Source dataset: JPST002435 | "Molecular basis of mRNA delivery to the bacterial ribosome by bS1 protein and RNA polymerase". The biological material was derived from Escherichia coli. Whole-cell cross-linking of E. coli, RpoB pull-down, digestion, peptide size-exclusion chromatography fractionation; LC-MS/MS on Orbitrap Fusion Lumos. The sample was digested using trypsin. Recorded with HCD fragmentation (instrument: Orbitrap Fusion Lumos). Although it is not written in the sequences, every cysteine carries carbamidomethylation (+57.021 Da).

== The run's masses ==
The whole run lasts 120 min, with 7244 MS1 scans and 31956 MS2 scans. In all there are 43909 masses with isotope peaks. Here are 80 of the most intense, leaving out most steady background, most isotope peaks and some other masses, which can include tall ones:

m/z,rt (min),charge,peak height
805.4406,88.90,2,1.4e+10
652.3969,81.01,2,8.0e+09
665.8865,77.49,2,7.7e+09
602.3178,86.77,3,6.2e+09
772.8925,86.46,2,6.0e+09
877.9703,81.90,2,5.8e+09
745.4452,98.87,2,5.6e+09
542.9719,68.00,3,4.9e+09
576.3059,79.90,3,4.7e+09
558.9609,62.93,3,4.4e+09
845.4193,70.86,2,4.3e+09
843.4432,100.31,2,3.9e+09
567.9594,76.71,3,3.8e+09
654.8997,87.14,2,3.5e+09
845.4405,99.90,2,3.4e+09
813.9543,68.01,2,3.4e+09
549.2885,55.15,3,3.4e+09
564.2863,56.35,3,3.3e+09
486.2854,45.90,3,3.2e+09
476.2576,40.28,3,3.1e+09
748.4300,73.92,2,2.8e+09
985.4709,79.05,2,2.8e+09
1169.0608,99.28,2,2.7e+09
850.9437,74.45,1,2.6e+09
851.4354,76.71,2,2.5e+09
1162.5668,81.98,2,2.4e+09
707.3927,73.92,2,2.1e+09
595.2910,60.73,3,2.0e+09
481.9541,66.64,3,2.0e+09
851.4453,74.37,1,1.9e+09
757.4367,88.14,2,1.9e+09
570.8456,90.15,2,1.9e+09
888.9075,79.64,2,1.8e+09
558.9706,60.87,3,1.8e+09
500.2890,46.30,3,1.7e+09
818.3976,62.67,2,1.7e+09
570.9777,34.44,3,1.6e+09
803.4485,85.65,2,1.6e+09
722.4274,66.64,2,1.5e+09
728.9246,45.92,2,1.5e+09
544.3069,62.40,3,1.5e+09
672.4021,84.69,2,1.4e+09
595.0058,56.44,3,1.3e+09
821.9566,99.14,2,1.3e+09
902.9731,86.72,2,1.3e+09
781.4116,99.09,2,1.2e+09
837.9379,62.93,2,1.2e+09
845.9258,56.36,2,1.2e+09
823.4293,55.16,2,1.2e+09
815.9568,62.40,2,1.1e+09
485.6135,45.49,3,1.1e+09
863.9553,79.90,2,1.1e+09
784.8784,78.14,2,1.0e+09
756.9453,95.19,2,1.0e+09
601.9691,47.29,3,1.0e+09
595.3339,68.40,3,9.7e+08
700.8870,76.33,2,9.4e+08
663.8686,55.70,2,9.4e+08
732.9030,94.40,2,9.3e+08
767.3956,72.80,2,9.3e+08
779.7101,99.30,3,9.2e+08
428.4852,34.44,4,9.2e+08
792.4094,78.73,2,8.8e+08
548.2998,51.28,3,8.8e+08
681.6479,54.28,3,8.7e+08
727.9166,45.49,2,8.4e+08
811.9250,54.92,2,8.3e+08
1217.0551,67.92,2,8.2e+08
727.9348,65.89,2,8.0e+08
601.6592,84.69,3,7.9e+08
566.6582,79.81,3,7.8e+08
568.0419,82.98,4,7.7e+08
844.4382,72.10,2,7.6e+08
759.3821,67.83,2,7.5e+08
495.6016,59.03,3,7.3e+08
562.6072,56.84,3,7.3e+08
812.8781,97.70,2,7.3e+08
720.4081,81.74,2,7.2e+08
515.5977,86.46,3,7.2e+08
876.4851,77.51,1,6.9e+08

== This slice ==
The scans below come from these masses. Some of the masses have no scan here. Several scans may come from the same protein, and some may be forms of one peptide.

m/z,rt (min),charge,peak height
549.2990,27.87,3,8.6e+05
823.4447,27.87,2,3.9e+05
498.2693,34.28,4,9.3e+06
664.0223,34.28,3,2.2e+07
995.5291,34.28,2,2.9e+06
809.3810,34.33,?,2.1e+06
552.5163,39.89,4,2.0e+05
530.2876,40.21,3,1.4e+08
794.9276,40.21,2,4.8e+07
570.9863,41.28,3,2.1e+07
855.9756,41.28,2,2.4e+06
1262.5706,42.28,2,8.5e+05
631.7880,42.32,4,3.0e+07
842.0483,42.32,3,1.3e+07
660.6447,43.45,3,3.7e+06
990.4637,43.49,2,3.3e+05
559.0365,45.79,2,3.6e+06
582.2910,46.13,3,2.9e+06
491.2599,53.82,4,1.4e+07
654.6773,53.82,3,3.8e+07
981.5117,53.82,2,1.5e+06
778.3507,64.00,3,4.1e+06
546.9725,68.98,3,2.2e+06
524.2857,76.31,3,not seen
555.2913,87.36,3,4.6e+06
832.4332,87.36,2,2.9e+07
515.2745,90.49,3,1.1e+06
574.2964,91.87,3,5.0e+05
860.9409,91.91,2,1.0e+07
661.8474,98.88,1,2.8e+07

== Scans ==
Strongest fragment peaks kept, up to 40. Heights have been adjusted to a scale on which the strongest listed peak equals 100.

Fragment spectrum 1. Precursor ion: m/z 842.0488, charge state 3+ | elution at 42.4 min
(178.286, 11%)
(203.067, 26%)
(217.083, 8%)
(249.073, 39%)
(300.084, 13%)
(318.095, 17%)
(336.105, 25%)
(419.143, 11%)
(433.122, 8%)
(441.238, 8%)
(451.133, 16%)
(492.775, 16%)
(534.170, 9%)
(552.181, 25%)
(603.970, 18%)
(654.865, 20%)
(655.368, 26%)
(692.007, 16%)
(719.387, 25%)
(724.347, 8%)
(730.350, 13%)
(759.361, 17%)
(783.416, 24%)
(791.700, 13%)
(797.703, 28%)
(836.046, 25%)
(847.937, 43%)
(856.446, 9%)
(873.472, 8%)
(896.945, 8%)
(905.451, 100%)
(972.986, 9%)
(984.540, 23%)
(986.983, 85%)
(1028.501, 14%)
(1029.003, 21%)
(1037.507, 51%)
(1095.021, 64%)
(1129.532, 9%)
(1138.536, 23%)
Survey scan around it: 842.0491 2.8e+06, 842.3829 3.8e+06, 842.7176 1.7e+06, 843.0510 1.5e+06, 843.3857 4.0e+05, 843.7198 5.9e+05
Explained peaks:
249.073 y2 +DD
336.105 y3 +S
451.133 y4 +D
552.181 y5 +T
441.238 b3 +RFH
655.368 b5 +TL
856.446 b8 +SGG
984.540 b9 +K
492.775 b9^2+
654.865 b12^2+ +PQV
719.387 b13^2+ +E
783.416 b15^2+ +GA
847.937 b16^2+ +E
905.451 b17^2+ +D
986.983 b18^2+ +Y
1037.507 b19^2+ +T
1095.021 b20^2+ +D
1138.536 b21^2+ +S
318.095 y3-H2O
433.122 y4-H2O
534.170 y5-H2O
896.945 b17-NH3^2+
1028.501 b19-H2O^2+
1029.003 b19-NH3^2+
1129.532 b21-H2O^2+
836.046 prec-H2O^3+
203.067 DS internal
217.083 TD internal
419.143 TDSD internal
Proposed peptides:
  RFHTLSGGKPQVEGAEDYTDSDD, probability 0.99

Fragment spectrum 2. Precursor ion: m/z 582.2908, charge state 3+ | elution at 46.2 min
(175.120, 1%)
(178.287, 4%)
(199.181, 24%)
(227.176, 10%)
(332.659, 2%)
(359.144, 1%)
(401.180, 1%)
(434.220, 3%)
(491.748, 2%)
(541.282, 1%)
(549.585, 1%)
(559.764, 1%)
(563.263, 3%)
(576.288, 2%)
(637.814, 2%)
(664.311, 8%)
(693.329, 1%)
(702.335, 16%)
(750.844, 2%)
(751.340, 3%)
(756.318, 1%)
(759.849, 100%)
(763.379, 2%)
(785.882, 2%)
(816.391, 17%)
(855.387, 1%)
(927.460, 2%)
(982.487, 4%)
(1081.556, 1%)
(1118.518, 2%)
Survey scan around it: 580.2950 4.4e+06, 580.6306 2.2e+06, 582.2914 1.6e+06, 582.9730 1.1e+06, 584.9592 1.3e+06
Explained peaks:
175.120 y1 +R
434.220 y3 +MQ
563.263 y4 +E
664.311 y5 +T
332.659 y5^2+
763.379 y6 +V
1118.518 y9 +PEE
559.764 y9^2+
637.814 y10^2+ +R
702.335 y11^2+ +E
759.849 y12^2+ +D
816.391 y13^2+ +I
227.176 b2 +LI
982.487 b8
491.748 b8^2+
1081.556 b9 +V
541.282 b9^2+
785.882 b13^2+
693.329 y11-H2O^2+
750.844 y12-H2O^2+
751.340 y12-NH3^2+
199.181 a2
576.288 prec-H2O^3+
401.180 DER internal
Proposed peptides:
  LIDERPEEVTEMQR, probability 0.99

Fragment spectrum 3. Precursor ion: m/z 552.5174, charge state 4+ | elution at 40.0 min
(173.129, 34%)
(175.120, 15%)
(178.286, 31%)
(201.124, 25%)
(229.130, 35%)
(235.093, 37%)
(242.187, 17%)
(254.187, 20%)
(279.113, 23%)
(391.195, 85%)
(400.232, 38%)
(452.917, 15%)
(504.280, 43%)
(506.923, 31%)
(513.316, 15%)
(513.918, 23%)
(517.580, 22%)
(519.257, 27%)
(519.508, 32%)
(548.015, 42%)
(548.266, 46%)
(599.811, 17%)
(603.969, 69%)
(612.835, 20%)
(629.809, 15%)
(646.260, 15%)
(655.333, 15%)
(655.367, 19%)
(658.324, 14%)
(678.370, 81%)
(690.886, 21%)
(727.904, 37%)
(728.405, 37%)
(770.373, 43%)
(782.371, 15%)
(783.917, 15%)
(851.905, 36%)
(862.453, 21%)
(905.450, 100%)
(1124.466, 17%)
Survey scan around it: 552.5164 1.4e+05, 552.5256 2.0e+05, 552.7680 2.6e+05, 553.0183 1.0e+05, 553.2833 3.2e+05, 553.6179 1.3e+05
Explained peaks: none made
Proposed peptides: no peptide assigned

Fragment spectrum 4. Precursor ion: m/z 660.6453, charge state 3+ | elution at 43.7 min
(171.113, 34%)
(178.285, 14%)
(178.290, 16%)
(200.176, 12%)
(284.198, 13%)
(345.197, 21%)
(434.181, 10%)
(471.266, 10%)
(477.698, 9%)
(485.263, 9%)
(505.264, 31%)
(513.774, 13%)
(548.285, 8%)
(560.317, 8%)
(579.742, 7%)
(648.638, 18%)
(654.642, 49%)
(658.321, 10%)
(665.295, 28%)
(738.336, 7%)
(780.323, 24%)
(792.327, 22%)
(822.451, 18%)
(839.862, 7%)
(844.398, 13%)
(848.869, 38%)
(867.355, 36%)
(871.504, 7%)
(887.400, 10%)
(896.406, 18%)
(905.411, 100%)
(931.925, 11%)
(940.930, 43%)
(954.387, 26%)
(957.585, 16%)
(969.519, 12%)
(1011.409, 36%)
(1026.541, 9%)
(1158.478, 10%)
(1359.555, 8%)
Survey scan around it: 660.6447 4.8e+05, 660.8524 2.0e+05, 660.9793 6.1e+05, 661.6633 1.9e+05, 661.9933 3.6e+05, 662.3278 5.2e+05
Explained peaks:
505.264 y5
665.295 y6 +C
780.323 y7 +D
867.355 y8 +S
434.181 y8^2+
954.387 y9 +S
477.698 y9^2+
1011.409 y10 +G
1158.478 y11 +F
579.742 y11^2+
1359.555 y13 +SN
792.327 y15^2+ +SH
848.869 y16^2+ +L
905.411 y17^2+ +L
940.930 y18^2+ +A
171.113 b2 +VA
284.198 b3 +L
822.451 b8
969.519 b9 +F
485.263 b9^2+
1026.541 b10 +G
513.774 b10^2+
658.321 b13^2+ +SSD
738.336 b14^2+ +C
839.862 y16-H2O^2+
896.406 y17-H2O^2+
931.925 y18-H2O^2+
548.285 b11-H2O^2+
654.642 prec-H2O^3+
Proposed peptides:
  VALLSHSNFGSSDCPSSSK, probability 0.99

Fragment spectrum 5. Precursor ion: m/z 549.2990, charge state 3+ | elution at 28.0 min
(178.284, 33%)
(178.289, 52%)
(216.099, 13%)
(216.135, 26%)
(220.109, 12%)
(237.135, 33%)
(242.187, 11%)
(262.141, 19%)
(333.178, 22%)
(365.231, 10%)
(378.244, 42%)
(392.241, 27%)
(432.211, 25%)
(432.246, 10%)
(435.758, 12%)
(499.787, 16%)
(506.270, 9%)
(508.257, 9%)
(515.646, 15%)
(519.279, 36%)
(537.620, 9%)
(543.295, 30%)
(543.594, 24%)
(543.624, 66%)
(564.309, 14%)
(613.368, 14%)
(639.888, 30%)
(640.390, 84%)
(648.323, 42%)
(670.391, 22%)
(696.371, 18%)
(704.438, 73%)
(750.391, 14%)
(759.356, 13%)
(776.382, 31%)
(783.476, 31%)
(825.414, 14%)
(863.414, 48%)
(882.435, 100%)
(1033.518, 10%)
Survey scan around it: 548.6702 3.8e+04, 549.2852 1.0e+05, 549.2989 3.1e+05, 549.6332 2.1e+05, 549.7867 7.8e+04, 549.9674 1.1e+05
Explained peaks:
262.141 y2 +DK
333.178 y3 +A
432.246 y4 +V
519.279 y5 +S
648.323 y6 +E
776.382 y7 +Q
863.414 y8 +S
432.211 y8^2+
1033.518 y10 +GL
613.368 b5
670.391 b6 +G
783.476 b7 +L
392.241 b7^2+
435.758 b8^2+ +S
499.787 b9^2+ +Q
564.309 b10^2+ +E
750.391 b14^2+
759.356 y7-NH3
508.257 y10-H2O^2+
543.295 prec-H2O^3+
543.624 prec-NH3^3+
216.099 SQ internal
Proposed peptides:
  KKNELGLSQESVADK, probability 0.99

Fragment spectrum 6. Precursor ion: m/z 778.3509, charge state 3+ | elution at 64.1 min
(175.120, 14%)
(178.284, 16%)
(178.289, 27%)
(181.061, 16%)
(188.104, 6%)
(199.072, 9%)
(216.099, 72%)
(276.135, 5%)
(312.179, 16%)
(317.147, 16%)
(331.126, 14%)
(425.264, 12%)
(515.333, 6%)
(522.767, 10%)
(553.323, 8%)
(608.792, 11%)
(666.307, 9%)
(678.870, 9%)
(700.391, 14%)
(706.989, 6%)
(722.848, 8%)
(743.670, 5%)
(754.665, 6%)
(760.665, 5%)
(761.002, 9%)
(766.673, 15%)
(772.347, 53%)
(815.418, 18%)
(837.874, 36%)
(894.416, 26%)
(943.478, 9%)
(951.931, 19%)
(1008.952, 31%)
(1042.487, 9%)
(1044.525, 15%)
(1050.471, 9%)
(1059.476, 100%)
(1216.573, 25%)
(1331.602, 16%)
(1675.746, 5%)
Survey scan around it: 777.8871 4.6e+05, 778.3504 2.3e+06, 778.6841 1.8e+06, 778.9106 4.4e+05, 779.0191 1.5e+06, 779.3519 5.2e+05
Explained peaks:
175.120 y1 +R
312.179 y2 +H
425.264 y3 +I
553.323 y4 +Q
700.391 y5 +F
815.418 y6 +D
943.478 y7 +Q
1044.525 y8 +T
522.767 y8^2+
1216.573 y10 +GD
608.792 y10^2+
1331.602 y11 +D
666.307 y11^2+
722.848 y12^2+ +L
837.874 y14^2+ +DD
894.416 y15^2+ +L
951.931 y16^2+ +D
1008.952 y17^2+ +N
1059.476 y18^2+ +T
216.099 b2 +SQ
317.147 b3 +T
1050.471 y18-H2O^2+
199.072 b2-NH3
188.104 a2
772.347 prec-H2O^3+
276.135 FQ internal
331.126 TND internal
Proposed peptides:
  SQTNDLDDLDGDTQDFQIHR, probability 0.99

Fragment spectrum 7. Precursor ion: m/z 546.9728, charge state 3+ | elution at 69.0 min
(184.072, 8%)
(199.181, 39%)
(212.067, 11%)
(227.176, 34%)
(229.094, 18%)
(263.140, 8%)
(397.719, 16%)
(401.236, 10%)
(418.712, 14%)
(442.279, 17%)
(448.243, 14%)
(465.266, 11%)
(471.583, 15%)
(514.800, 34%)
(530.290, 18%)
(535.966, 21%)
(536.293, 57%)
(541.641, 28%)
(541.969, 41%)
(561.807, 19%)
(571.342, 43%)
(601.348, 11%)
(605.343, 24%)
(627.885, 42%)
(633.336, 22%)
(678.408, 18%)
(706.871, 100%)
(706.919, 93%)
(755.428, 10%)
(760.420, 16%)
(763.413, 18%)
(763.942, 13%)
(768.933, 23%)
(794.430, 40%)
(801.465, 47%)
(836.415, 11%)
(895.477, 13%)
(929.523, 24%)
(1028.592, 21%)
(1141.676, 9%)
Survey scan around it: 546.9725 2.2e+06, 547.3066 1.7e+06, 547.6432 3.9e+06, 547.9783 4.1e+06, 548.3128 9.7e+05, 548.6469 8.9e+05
Explained peaks:
794.430 y7
397.719 y7^2+
895.477 y8 +T
448.243 y8^2+
561.807 y10^2+ +NL
633.336 y11^2+ +E[Methyl]
706.871 y12^2+ +F
471.583 y12^3+
763.413 y13^2+ +L
227.176 b2 +IL
199.181 a2
Proposed peptides:
  ILFE[Methyl]NLTPLHANSR, probability 0.40

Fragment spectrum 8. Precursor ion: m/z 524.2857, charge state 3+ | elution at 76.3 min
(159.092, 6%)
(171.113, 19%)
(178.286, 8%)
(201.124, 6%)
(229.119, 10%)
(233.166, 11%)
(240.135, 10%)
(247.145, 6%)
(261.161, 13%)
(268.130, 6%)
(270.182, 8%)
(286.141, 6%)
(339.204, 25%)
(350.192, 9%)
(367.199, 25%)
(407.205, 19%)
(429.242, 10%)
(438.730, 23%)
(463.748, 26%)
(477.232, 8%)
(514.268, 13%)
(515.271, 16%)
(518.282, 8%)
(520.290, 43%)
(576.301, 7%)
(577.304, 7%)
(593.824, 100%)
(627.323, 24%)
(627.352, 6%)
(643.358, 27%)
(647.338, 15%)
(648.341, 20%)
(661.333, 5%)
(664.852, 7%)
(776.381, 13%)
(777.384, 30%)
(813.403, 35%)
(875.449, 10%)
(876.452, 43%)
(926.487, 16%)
Explained peaks:
627.323 y6
813.403 y7 +W
407.205 y7^2+
926.487 y8 +L
463.748 y8^2+
520.290 y9^2+ +L
593.824 y10^2+ +F
643.358 y11^2+ +V
429.242 y11^3+
286.141 b3 +EGV
268.130 b3-H2O
367.199 b4-H2O
514.268 b5-H2O
627.352 b6-H2O
518.282 prec-H2O^3+
233.166 FL-CO internal
247.145 VF internal
261.161 FL internal
159.092 imm(W)
Proposed peptides:
  EGVVFLLWGSHAQK, probability 0.90

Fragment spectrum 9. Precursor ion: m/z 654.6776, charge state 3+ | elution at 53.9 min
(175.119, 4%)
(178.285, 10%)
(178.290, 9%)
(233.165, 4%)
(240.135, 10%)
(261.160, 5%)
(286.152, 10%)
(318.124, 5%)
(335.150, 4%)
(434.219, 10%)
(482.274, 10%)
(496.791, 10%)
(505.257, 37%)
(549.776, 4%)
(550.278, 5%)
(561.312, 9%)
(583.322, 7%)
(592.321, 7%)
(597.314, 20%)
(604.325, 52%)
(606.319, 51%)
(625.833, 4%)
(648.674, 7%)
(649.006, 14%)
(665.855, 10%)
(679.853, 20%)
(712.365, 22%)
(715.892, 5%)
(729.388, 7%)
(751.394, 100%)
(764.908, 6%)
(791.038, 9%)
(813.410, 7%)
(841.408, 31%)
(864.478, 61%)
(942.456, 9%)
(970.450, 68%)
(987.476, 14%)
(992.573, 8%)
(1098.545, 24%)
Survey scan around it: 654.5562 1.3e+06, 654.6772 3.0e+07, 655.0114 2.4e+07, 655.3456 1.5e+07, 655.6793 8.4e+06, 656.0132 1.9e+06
Explained peaks:
175.119 y1 +R
335.150 y2 +C
434.219 y3 +V
505.257 y4 +A
604.325 y5 +V
751.394 y6 +F
864.478 y7 +L
992.573 y8 +K
496.791 y8^2+
561.312 y9^2+ +E
625.833 y10^2+ +E
286.152 b2 +RE
482.274 b4 +PV
583.322 b5 +T
712.365 b6 +E
841.408 b7 +E
970.450 b8 +E
1098.545 b9 +K
549.776 b9^2+
606.319 b10^2+ +L
679.853 b11^2+ +F
729.388 b12^2+ +V
764.908 b13^2+ +A
318.124 y2-NH3
597.314 b10-H2O^2+
813.410 a7
942.456 a8
648.674 prec-H2O^3+
649.006 prec-NH3^3+
233.165 LF-CO internal
261.160 LF internal
550.278 b9^2+ iso1
Proposed peptides:
  REPVTEEEKLFVAVCR, probability 0.99

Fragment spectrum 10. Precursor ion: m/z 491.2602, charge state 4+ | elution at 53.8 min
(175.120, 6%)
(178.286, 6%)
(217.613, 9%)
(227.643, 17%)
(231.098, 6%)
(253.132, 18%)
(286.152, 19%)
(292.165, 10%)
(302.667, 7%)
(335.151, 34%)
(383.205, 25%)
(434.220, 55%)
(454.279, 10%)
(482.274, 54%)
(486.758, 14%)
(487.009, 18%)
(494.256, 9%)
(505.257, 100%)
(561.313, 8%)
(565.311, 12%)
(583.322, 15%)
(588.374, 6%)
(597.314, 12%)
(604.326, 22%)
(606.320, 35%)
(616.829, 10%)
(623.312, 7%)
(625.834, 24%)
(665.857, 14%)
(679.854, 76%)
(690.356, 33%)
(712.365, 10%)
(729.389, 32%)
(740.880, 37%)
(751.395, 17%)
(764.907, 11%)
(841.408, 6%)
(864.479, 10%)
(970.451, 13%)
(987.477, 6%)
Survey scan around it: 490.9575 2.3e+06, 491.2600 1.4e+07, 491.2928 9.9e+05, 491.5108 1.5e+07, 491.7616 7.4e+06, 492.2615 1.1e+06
Same neutral mass as scan 9, at another charge and at about the same time. Recurring here: scan 9's y2, y3, y4, y5, y6, y7, y9^2+ and y10^2+.
Explained peaks:
175.120 y1 +R
335.151 y2 +C
434.220 y3 +V
217.613 y3^2+
505.257 y4 +A
253.132 y4^2+
604.326 y5 +V
302.667 y5^2+
751.395 y6 +F
864.479 y7 +L
561.313 y9^2+ +EK
625.834 y10^2+ +E
690.356 y11^2+ +E
740.880 y12^2+ +T
494.256 y12^3+
286.152 b2 +RE
383.205 b3 +P
482.274 b4 +V
583.322 b5 +T
292.165 b5^2+
712.365 b6 +E
841.408 b7 +E
970.451 b8 +E
606.320 b10^2+ +KL
679.854 b11^2+ +F
729.389 b12^2+ +V
764.907 b13^2+ +A
616.829 y10-H2O^2+
565.311 b5-H2O
597.314 b10-H2O^2+
454.279 a4
486.758 prec-H2O^4+
487.009 prec-NH3^4+
231.098 TE internal
Proposed peptides:
  REPVTEEEKLFVAVCR, probability 0.99

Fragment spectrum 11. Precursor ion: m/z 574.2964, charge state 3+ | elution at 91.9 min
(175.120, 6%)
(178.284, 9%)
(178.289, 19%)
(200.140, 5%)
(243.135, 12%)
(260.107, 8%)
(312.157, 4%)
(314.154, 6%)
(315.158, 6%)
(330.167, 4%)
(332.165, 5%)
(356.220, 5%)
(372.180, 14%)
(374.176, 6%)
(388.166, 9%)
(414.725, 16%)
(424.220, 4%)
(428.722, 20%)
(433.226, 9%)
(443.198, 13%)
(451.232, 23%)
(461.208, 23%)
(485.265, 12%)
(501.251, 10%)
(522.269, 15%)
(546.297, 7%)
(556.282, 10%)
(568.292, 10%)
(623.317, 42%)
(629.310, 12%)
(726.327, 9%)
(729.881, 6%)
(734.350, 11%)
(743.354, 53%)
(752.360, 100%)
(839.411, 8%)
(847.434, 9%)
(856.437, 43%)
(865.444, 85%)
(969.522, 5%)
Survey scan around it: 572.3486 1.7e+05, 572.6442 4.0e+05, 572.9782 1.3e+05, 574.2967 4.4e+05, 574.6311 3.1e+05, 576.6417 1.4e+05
Explained peaks:
175.120 y1 +R
451.232 y3 +FE
522.269 y4 +A
623.317 y5 +T
752.360 y6 +E
865.444 y7 +I
433.226 y7^2+
260.107 b2 +MQ
388.166 b3 +Q
501.251 b4 +L
629.310 b5 +Q
743.354 b6 +N
856.437 b7 +I
969.522 b8 +I
734.350 y6-H2O
847.434 y7-H2O
424.220 y7-H2O^2+
726.327 b6-NH3
839.411 b7-NH3
568.292 prec-H2O^3+
243.135 IE internal
356.220 IIE internal
Proposed peptides:
  MQQLQNIIETAFER, probability 0.99

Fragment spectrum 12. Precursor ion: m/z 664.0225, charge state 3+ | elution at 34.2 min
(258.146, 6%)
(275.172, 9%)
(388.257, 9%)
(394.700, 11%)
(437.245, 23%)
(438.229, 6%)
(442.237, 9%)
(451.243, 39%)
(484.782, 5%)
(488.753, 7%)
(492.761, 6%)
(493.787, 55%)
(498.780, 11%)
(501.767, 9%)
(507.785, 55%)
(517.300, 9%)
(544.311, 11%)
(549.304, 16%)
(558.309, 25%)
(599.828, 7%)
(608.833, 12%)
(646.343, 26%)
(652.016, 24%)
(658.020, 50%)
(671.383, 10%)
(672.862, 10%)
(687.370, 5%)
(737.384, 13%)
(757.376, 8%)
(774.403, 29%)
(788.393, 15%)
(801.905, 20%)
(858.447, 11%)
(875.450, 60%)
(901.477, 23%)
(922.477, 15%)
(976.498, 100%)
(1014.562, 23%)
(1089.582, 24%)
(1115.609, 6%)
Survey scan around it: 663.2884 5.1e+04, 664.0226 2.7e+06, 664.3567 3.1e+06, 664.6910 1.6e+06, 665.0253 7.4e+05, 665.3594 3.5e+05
Explained peaks:
275.172 y2 +QK
388.257 y3 +L
517.300 y4 +E
646.343 y5 +E
774.403 y6 +Q
875.450 y7 +T
438.229 y7^2+
976.498 y8 +T
488.753 y8^2+
1089.582 y9 +L
788.393 b7
394.700 b7^2+
901.477 b8 +L
451.243 b8^2+
1014.562 b9 +L
507.785 b9^2+
1115.609 b10 +T
558.309 b10^2+
608.833 b11^2+ +T
672.862 b12^2+ +Q
737.384 b13^2+ +E
801.905 b14^2+ +E
858.447 b15^2+ +L
922.477 b16^2+ +Q
258.146 y2-NH3
757.376 y6-NH3
442.237 b8-H2O^2+
498.780 b9-H2O^2+
549.304 b10-H2O^2+
599.828 b11-H2O^2+
658.020 prec-H2O^3+
Proposed peptides:
  SGTRKEELLTTQEELQK, probability 0.99

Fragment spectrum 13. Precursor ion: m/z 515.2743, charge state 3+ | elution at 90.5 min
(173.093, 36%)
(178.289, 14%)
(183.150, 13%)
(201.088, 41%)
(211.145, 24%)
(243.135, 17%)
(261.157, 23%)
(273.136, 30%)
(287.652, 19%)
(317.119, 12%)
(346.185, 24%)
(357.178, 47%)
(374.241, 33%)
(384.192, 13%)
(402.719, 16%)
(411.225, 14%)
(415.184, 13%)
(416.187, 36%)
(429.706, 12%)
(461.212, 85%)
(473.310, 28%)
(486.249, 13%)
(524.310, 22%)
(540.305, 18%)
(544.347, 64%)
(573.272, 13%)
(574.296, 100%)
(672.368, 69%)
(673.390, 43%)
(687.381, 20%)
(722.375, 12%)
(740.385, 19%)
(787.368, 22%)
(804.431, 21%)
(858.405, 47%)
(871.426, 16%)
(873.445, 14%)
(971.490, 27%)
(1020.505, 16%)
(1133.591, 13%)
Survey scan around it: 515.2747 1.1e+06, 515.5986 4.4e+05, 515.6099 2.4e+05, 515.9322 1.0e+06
Explained peaks:
261.157 y2 +NK
374.241 y3 +I
473.310 y4 +V
544.347 y5 +A
673.390 y6 +E
804.431 y7 +M
402.719 y7^2+
1020.505 y9 +SE
1133.591 y10 +I
672.368 y12^2+ +PL
201.088 b2 +AE
411.225 b4 +PL
524.310 b5 +I
740.385 b7 +SE
871.426 b8 +M
722.375 b7-H2O
173.093 a2
183.150 PL-CO internal
211.145 PL internal
540.305 PLISE internal
Proposed peptides:
  AEPLISEMEAVINK, probability 0.99
Another precursor seems to contribute: MLQEAVDALLDNGR, 3+, precursor 515.60. Ions: y3 346.185, y4 461.212, b5 573.272, y5 574.296, y6 687.381, b7 787.368, b8 858.405, y8 873.445, b9 971.490

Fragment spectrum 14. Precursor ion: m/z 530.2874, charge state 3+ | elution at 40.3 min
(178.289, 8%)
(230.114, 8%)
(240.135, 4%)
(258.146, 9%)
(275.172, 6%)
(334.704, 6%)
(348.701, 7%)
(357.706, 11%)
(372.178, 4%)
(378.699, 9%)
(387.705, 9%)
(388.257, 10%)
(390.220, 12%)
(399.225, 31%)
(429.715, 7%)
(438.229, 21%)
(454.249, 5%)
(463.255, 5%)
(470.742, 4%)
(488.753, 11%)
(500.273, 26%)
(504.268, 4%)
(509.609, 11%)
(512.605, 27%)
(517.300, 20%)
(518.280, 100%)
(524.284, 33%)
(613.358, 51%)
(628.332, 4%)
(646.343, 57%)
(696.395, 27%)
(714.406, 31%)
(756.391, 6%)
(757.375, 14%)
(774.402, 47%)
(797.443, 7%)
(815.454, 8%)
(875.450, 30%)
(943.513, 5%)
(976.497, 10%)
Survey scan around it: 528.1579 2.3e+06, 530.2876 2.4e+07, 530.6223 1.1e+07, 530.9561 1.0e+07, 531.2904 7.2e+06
Relative to scan 12, this peptide measures about 401.21 Da lighter. Shared peaks include scan 12's y3, y4, y5, y6, y7, y7^2+, y8 and y8^2+. Moved by the same mass, divided by the ion's charge: that scan's b8 to 500.273 (b4 here), b9 to 613.358 (b5 here), b10 to 714.406 (b6 here), b10^2+ to 357.706 (b6^2+ here).
Explained peaks:
275.172 y2 +QK
388.257 y3 +L
517.300 y4 +E
646.343 y5 +E
774.402 y6 +Q
387.705 y6^2+
875.450 y7 +T
438.229 y7^2+
976.497 y8 +T
488.753 y8^2+
258.146 b2 +KE
500.273 b4 +EL
613.358 b5 +L
714.406 b6 +T
357.706 b6^2+
815.454 b7 +T
943.513 b8 +Q
628.332 y5-H2O
756.391 y6-H2O
757.375 y6-NH3
378.699 y6-H2O^2+
429.715 y7-NH3^2+
240.135 b2-H2O
696.395 b6-H2O
348.701 b6-H2O^2+
797.443 b7-H2O
399.225 b7-H2O^2+
463.255 b8-H2O^2+
524.284 prec-H2O^3+
230.114 TQ internal
372.178 EEL internal
Proposed peptides:
  KEELLTTQEELQK, probability 0.99

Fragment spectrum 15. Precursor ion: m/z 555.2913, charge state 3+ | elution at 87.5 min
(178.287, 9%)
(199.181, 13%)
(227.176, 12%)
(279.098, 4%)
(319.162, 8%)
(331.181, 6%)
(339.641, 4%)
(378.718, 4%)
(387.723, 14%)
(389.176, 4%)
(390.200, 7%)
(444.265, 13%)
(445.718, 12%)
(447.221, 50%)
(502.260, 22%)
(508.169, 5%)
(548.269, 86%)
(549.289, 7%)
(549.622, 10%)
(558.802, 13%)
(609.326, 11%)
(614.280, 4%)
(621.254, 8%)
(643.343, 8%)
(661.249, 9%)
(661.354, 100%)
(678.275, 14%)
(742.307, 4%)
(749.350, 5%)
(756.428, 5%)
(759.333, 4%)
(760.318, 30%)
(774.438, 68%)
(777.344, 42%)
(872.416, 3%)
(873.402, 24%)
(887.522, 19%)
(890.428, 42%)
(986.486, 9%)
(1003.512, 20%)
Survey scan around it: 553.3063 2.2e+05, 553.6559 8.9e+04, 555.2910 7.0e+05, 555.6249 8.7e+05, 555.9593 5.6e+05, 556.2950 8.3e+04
Explained peaks:
319.162 y3 +GDK
390.200 y4 +A
447.221 y5 +G
548.269 y6 +T
661.354 y7 +L
331.181 y7^2+
774.438 y8 +I
387.723 y8^2+
887.522 y9 +I
444.265 y9^2+
279.098 b2 +YD
508.169 b4 +DN
621.254 b5 +I
678.275 b6 +G
777.344 b7 +V
890.428 b8 +I
1003.512 b9 +I
643.343 y7-H2O
756.428 y8-H2O
378.718 y8-H2O^2+
661.249 b6-NH3
759.333 b7-H2O
760.318 b7-NH3
872.416 b8-H2O
873.402 b8-NH3
986.486 b9-NH3
749.350 a7
549.289 prec-H2O^3+
199.181 II-CO internal
227.176 II internal
549.622 prec-H2O^3+ iso1
Proposed peptides:
  YDDNIGVIILTGAGDK, probability 0.99

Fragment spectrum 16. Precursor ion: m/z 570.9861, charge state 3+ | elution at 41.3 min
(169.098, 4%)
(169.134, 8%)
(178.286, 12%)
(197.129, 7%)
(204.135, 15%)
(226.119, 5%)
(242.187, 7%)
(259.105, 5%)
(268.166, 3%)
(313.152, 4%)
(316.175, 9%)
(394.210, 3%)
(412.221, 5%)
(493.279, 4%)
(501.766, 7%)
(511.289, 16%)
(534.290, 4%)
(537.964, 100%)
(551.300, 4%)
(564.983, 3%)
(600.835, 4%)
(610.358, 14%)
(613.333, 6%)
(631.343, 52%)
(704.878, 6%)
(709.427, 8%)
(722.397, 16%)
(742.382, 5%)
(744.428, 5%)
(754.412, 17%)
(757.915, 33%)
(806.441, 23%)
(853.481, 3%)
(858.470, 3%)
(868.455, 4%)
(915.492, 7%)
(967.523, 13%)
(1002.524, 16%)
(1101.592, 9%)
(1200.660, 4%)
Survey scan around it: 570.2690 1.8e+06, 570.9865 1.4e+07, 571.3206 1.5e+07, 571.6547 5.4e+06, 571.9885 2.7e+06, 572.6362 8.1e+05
Explained peaks:
204.135 y2 +GK
534.290 y5 +SKD
631.343 y6 +P
316.175 y6^2+
744.428 y7 +L
858.470 y8 +N
915.492 y9 +G
1002.524 y10 +S
501.766 y10^2+
1101.592 y11 +V
551.300 y11^2+
1200.660 y12 +V
600.835 y12^2+
722.397 y15^2+ +GSV
757.915 y16^2+ +A
806.441 y17^2+ +P
537.964 y17^3+
197.129 b2 +VP
268.166 b3 +A
412.221 b5 +GS
511.289 b6 +V
610.358 b7 +V
709.427 b8 +V
853.481 b10 +SG
967.523 b11 +N
754.412 b16^2+
613.333 y6-H2O
394.210 b5-H2O
493.279 b6-H2O
169.134 a2
564.983 prec-H2O^3+
169.098 PA internal
226.119 PAG internal
259.105 SGN internal
313.152 PAGS internal
Proposed peptides:
  VPAGSVVVSGNLPSKDGK, probability 0.99

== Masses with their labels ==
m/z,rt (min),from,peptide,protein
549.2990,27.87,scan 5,KKNELGLSQESVADK,Phage repressor protein CI (Q8X7M5)
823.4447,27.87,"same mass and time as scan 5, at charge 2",KKNELGLSQESVADK,Phage repressor protein CI (Q8X7M5)
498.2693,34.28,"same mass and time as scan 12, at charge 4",SGTRKEELLTTQEELQK,rho
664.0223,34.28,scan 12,SGTRKEELLTTQEELQK,rho
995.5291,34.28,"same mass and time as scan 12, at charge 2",SGTRKEELLTTQEELQK,rho
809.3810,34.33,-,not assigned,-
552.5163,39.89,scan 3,not assigned,-
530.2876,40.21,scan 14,KEELLTTQEELQK,rho
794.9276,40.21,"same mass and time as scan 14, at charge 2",KEELLTTQEELQK,rho
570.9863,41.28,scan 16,VPAGSVVVSGNLPSKDGK,dapD
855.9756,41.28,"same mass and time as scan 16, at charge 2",VPAGSVVVSGNLPSKDGK,dapD
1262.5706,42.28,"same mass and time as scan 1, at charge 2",RFHTLSGGKPQVEGAEDYTDSDD,maoP
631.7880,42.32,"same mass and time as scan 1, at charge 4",RFHTLSGGKPQVEGAEDYTDSDD,maoP
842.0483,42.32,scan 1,RFHTLSGGKPQVEGAEDYTDSDD,maoP
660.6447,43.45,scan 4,VALLSHSNFGSSDCPSSSK,maeB
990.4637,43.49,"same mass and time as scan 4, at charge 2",VALLSHSNFGSSDCPSSSK,maeB
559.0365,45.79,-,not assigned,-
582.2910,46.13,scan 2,LIDERPEEVTEMQR,rho
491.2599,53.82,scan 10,REPVTEEEKLFVAVCR,maoP
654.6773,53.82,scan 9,REPVTEEEKLFVAVCR,maoP
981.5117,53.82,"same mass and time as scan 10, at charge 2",REPVTEEEKLFVAVCR,maoP
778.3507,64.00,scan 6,SQTNDLDDLDGDTQDFQIHR,hsdM
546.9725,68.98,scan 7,ILFE[Methyl]NLTPLHANSR (only a guess),"rho, if the peptide is right"
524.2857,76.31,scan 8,EGVVFLLWGSHAQK,ung
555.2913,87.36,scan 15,YDDNIGVIILTGAGDK,menB
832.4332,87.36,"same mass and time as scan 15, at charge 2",YDDNIGVIILTGAGDK,menB
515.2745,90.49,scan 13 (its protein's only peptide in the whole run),AEPLISEMEAVINK,slyA (rests on one peptide)
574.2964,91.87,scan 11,MQQLQNIIETAFER,dapD
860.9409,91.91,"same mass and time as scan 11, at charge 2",MQQLQNIIETAFER,dapD
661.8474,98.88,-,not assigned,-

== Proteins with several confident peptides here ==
- Scans 1, 9 and 10: 2 peptides of Macrodomain Ori protein (maoP, P0ADN4). These scans cover residues 50-65 and 90-112 of its 112 residues.
- Scans 2, 12 and 14: 3 peptides of Transcription termination factor Rho (rho, P0AG32). These scans cover residues 208-221 and 363-379 of its 419 residues. Scan 7 may belong here too.
- Scans 11 and 16: 2 peptides of 2,3,4,5-tetrahydropyridine-2,6-dicarboxylate N-succinyltransferase (dapD, Q8X8Y7). These scans cover residues 1-14 and 227-244 of its 274 residues.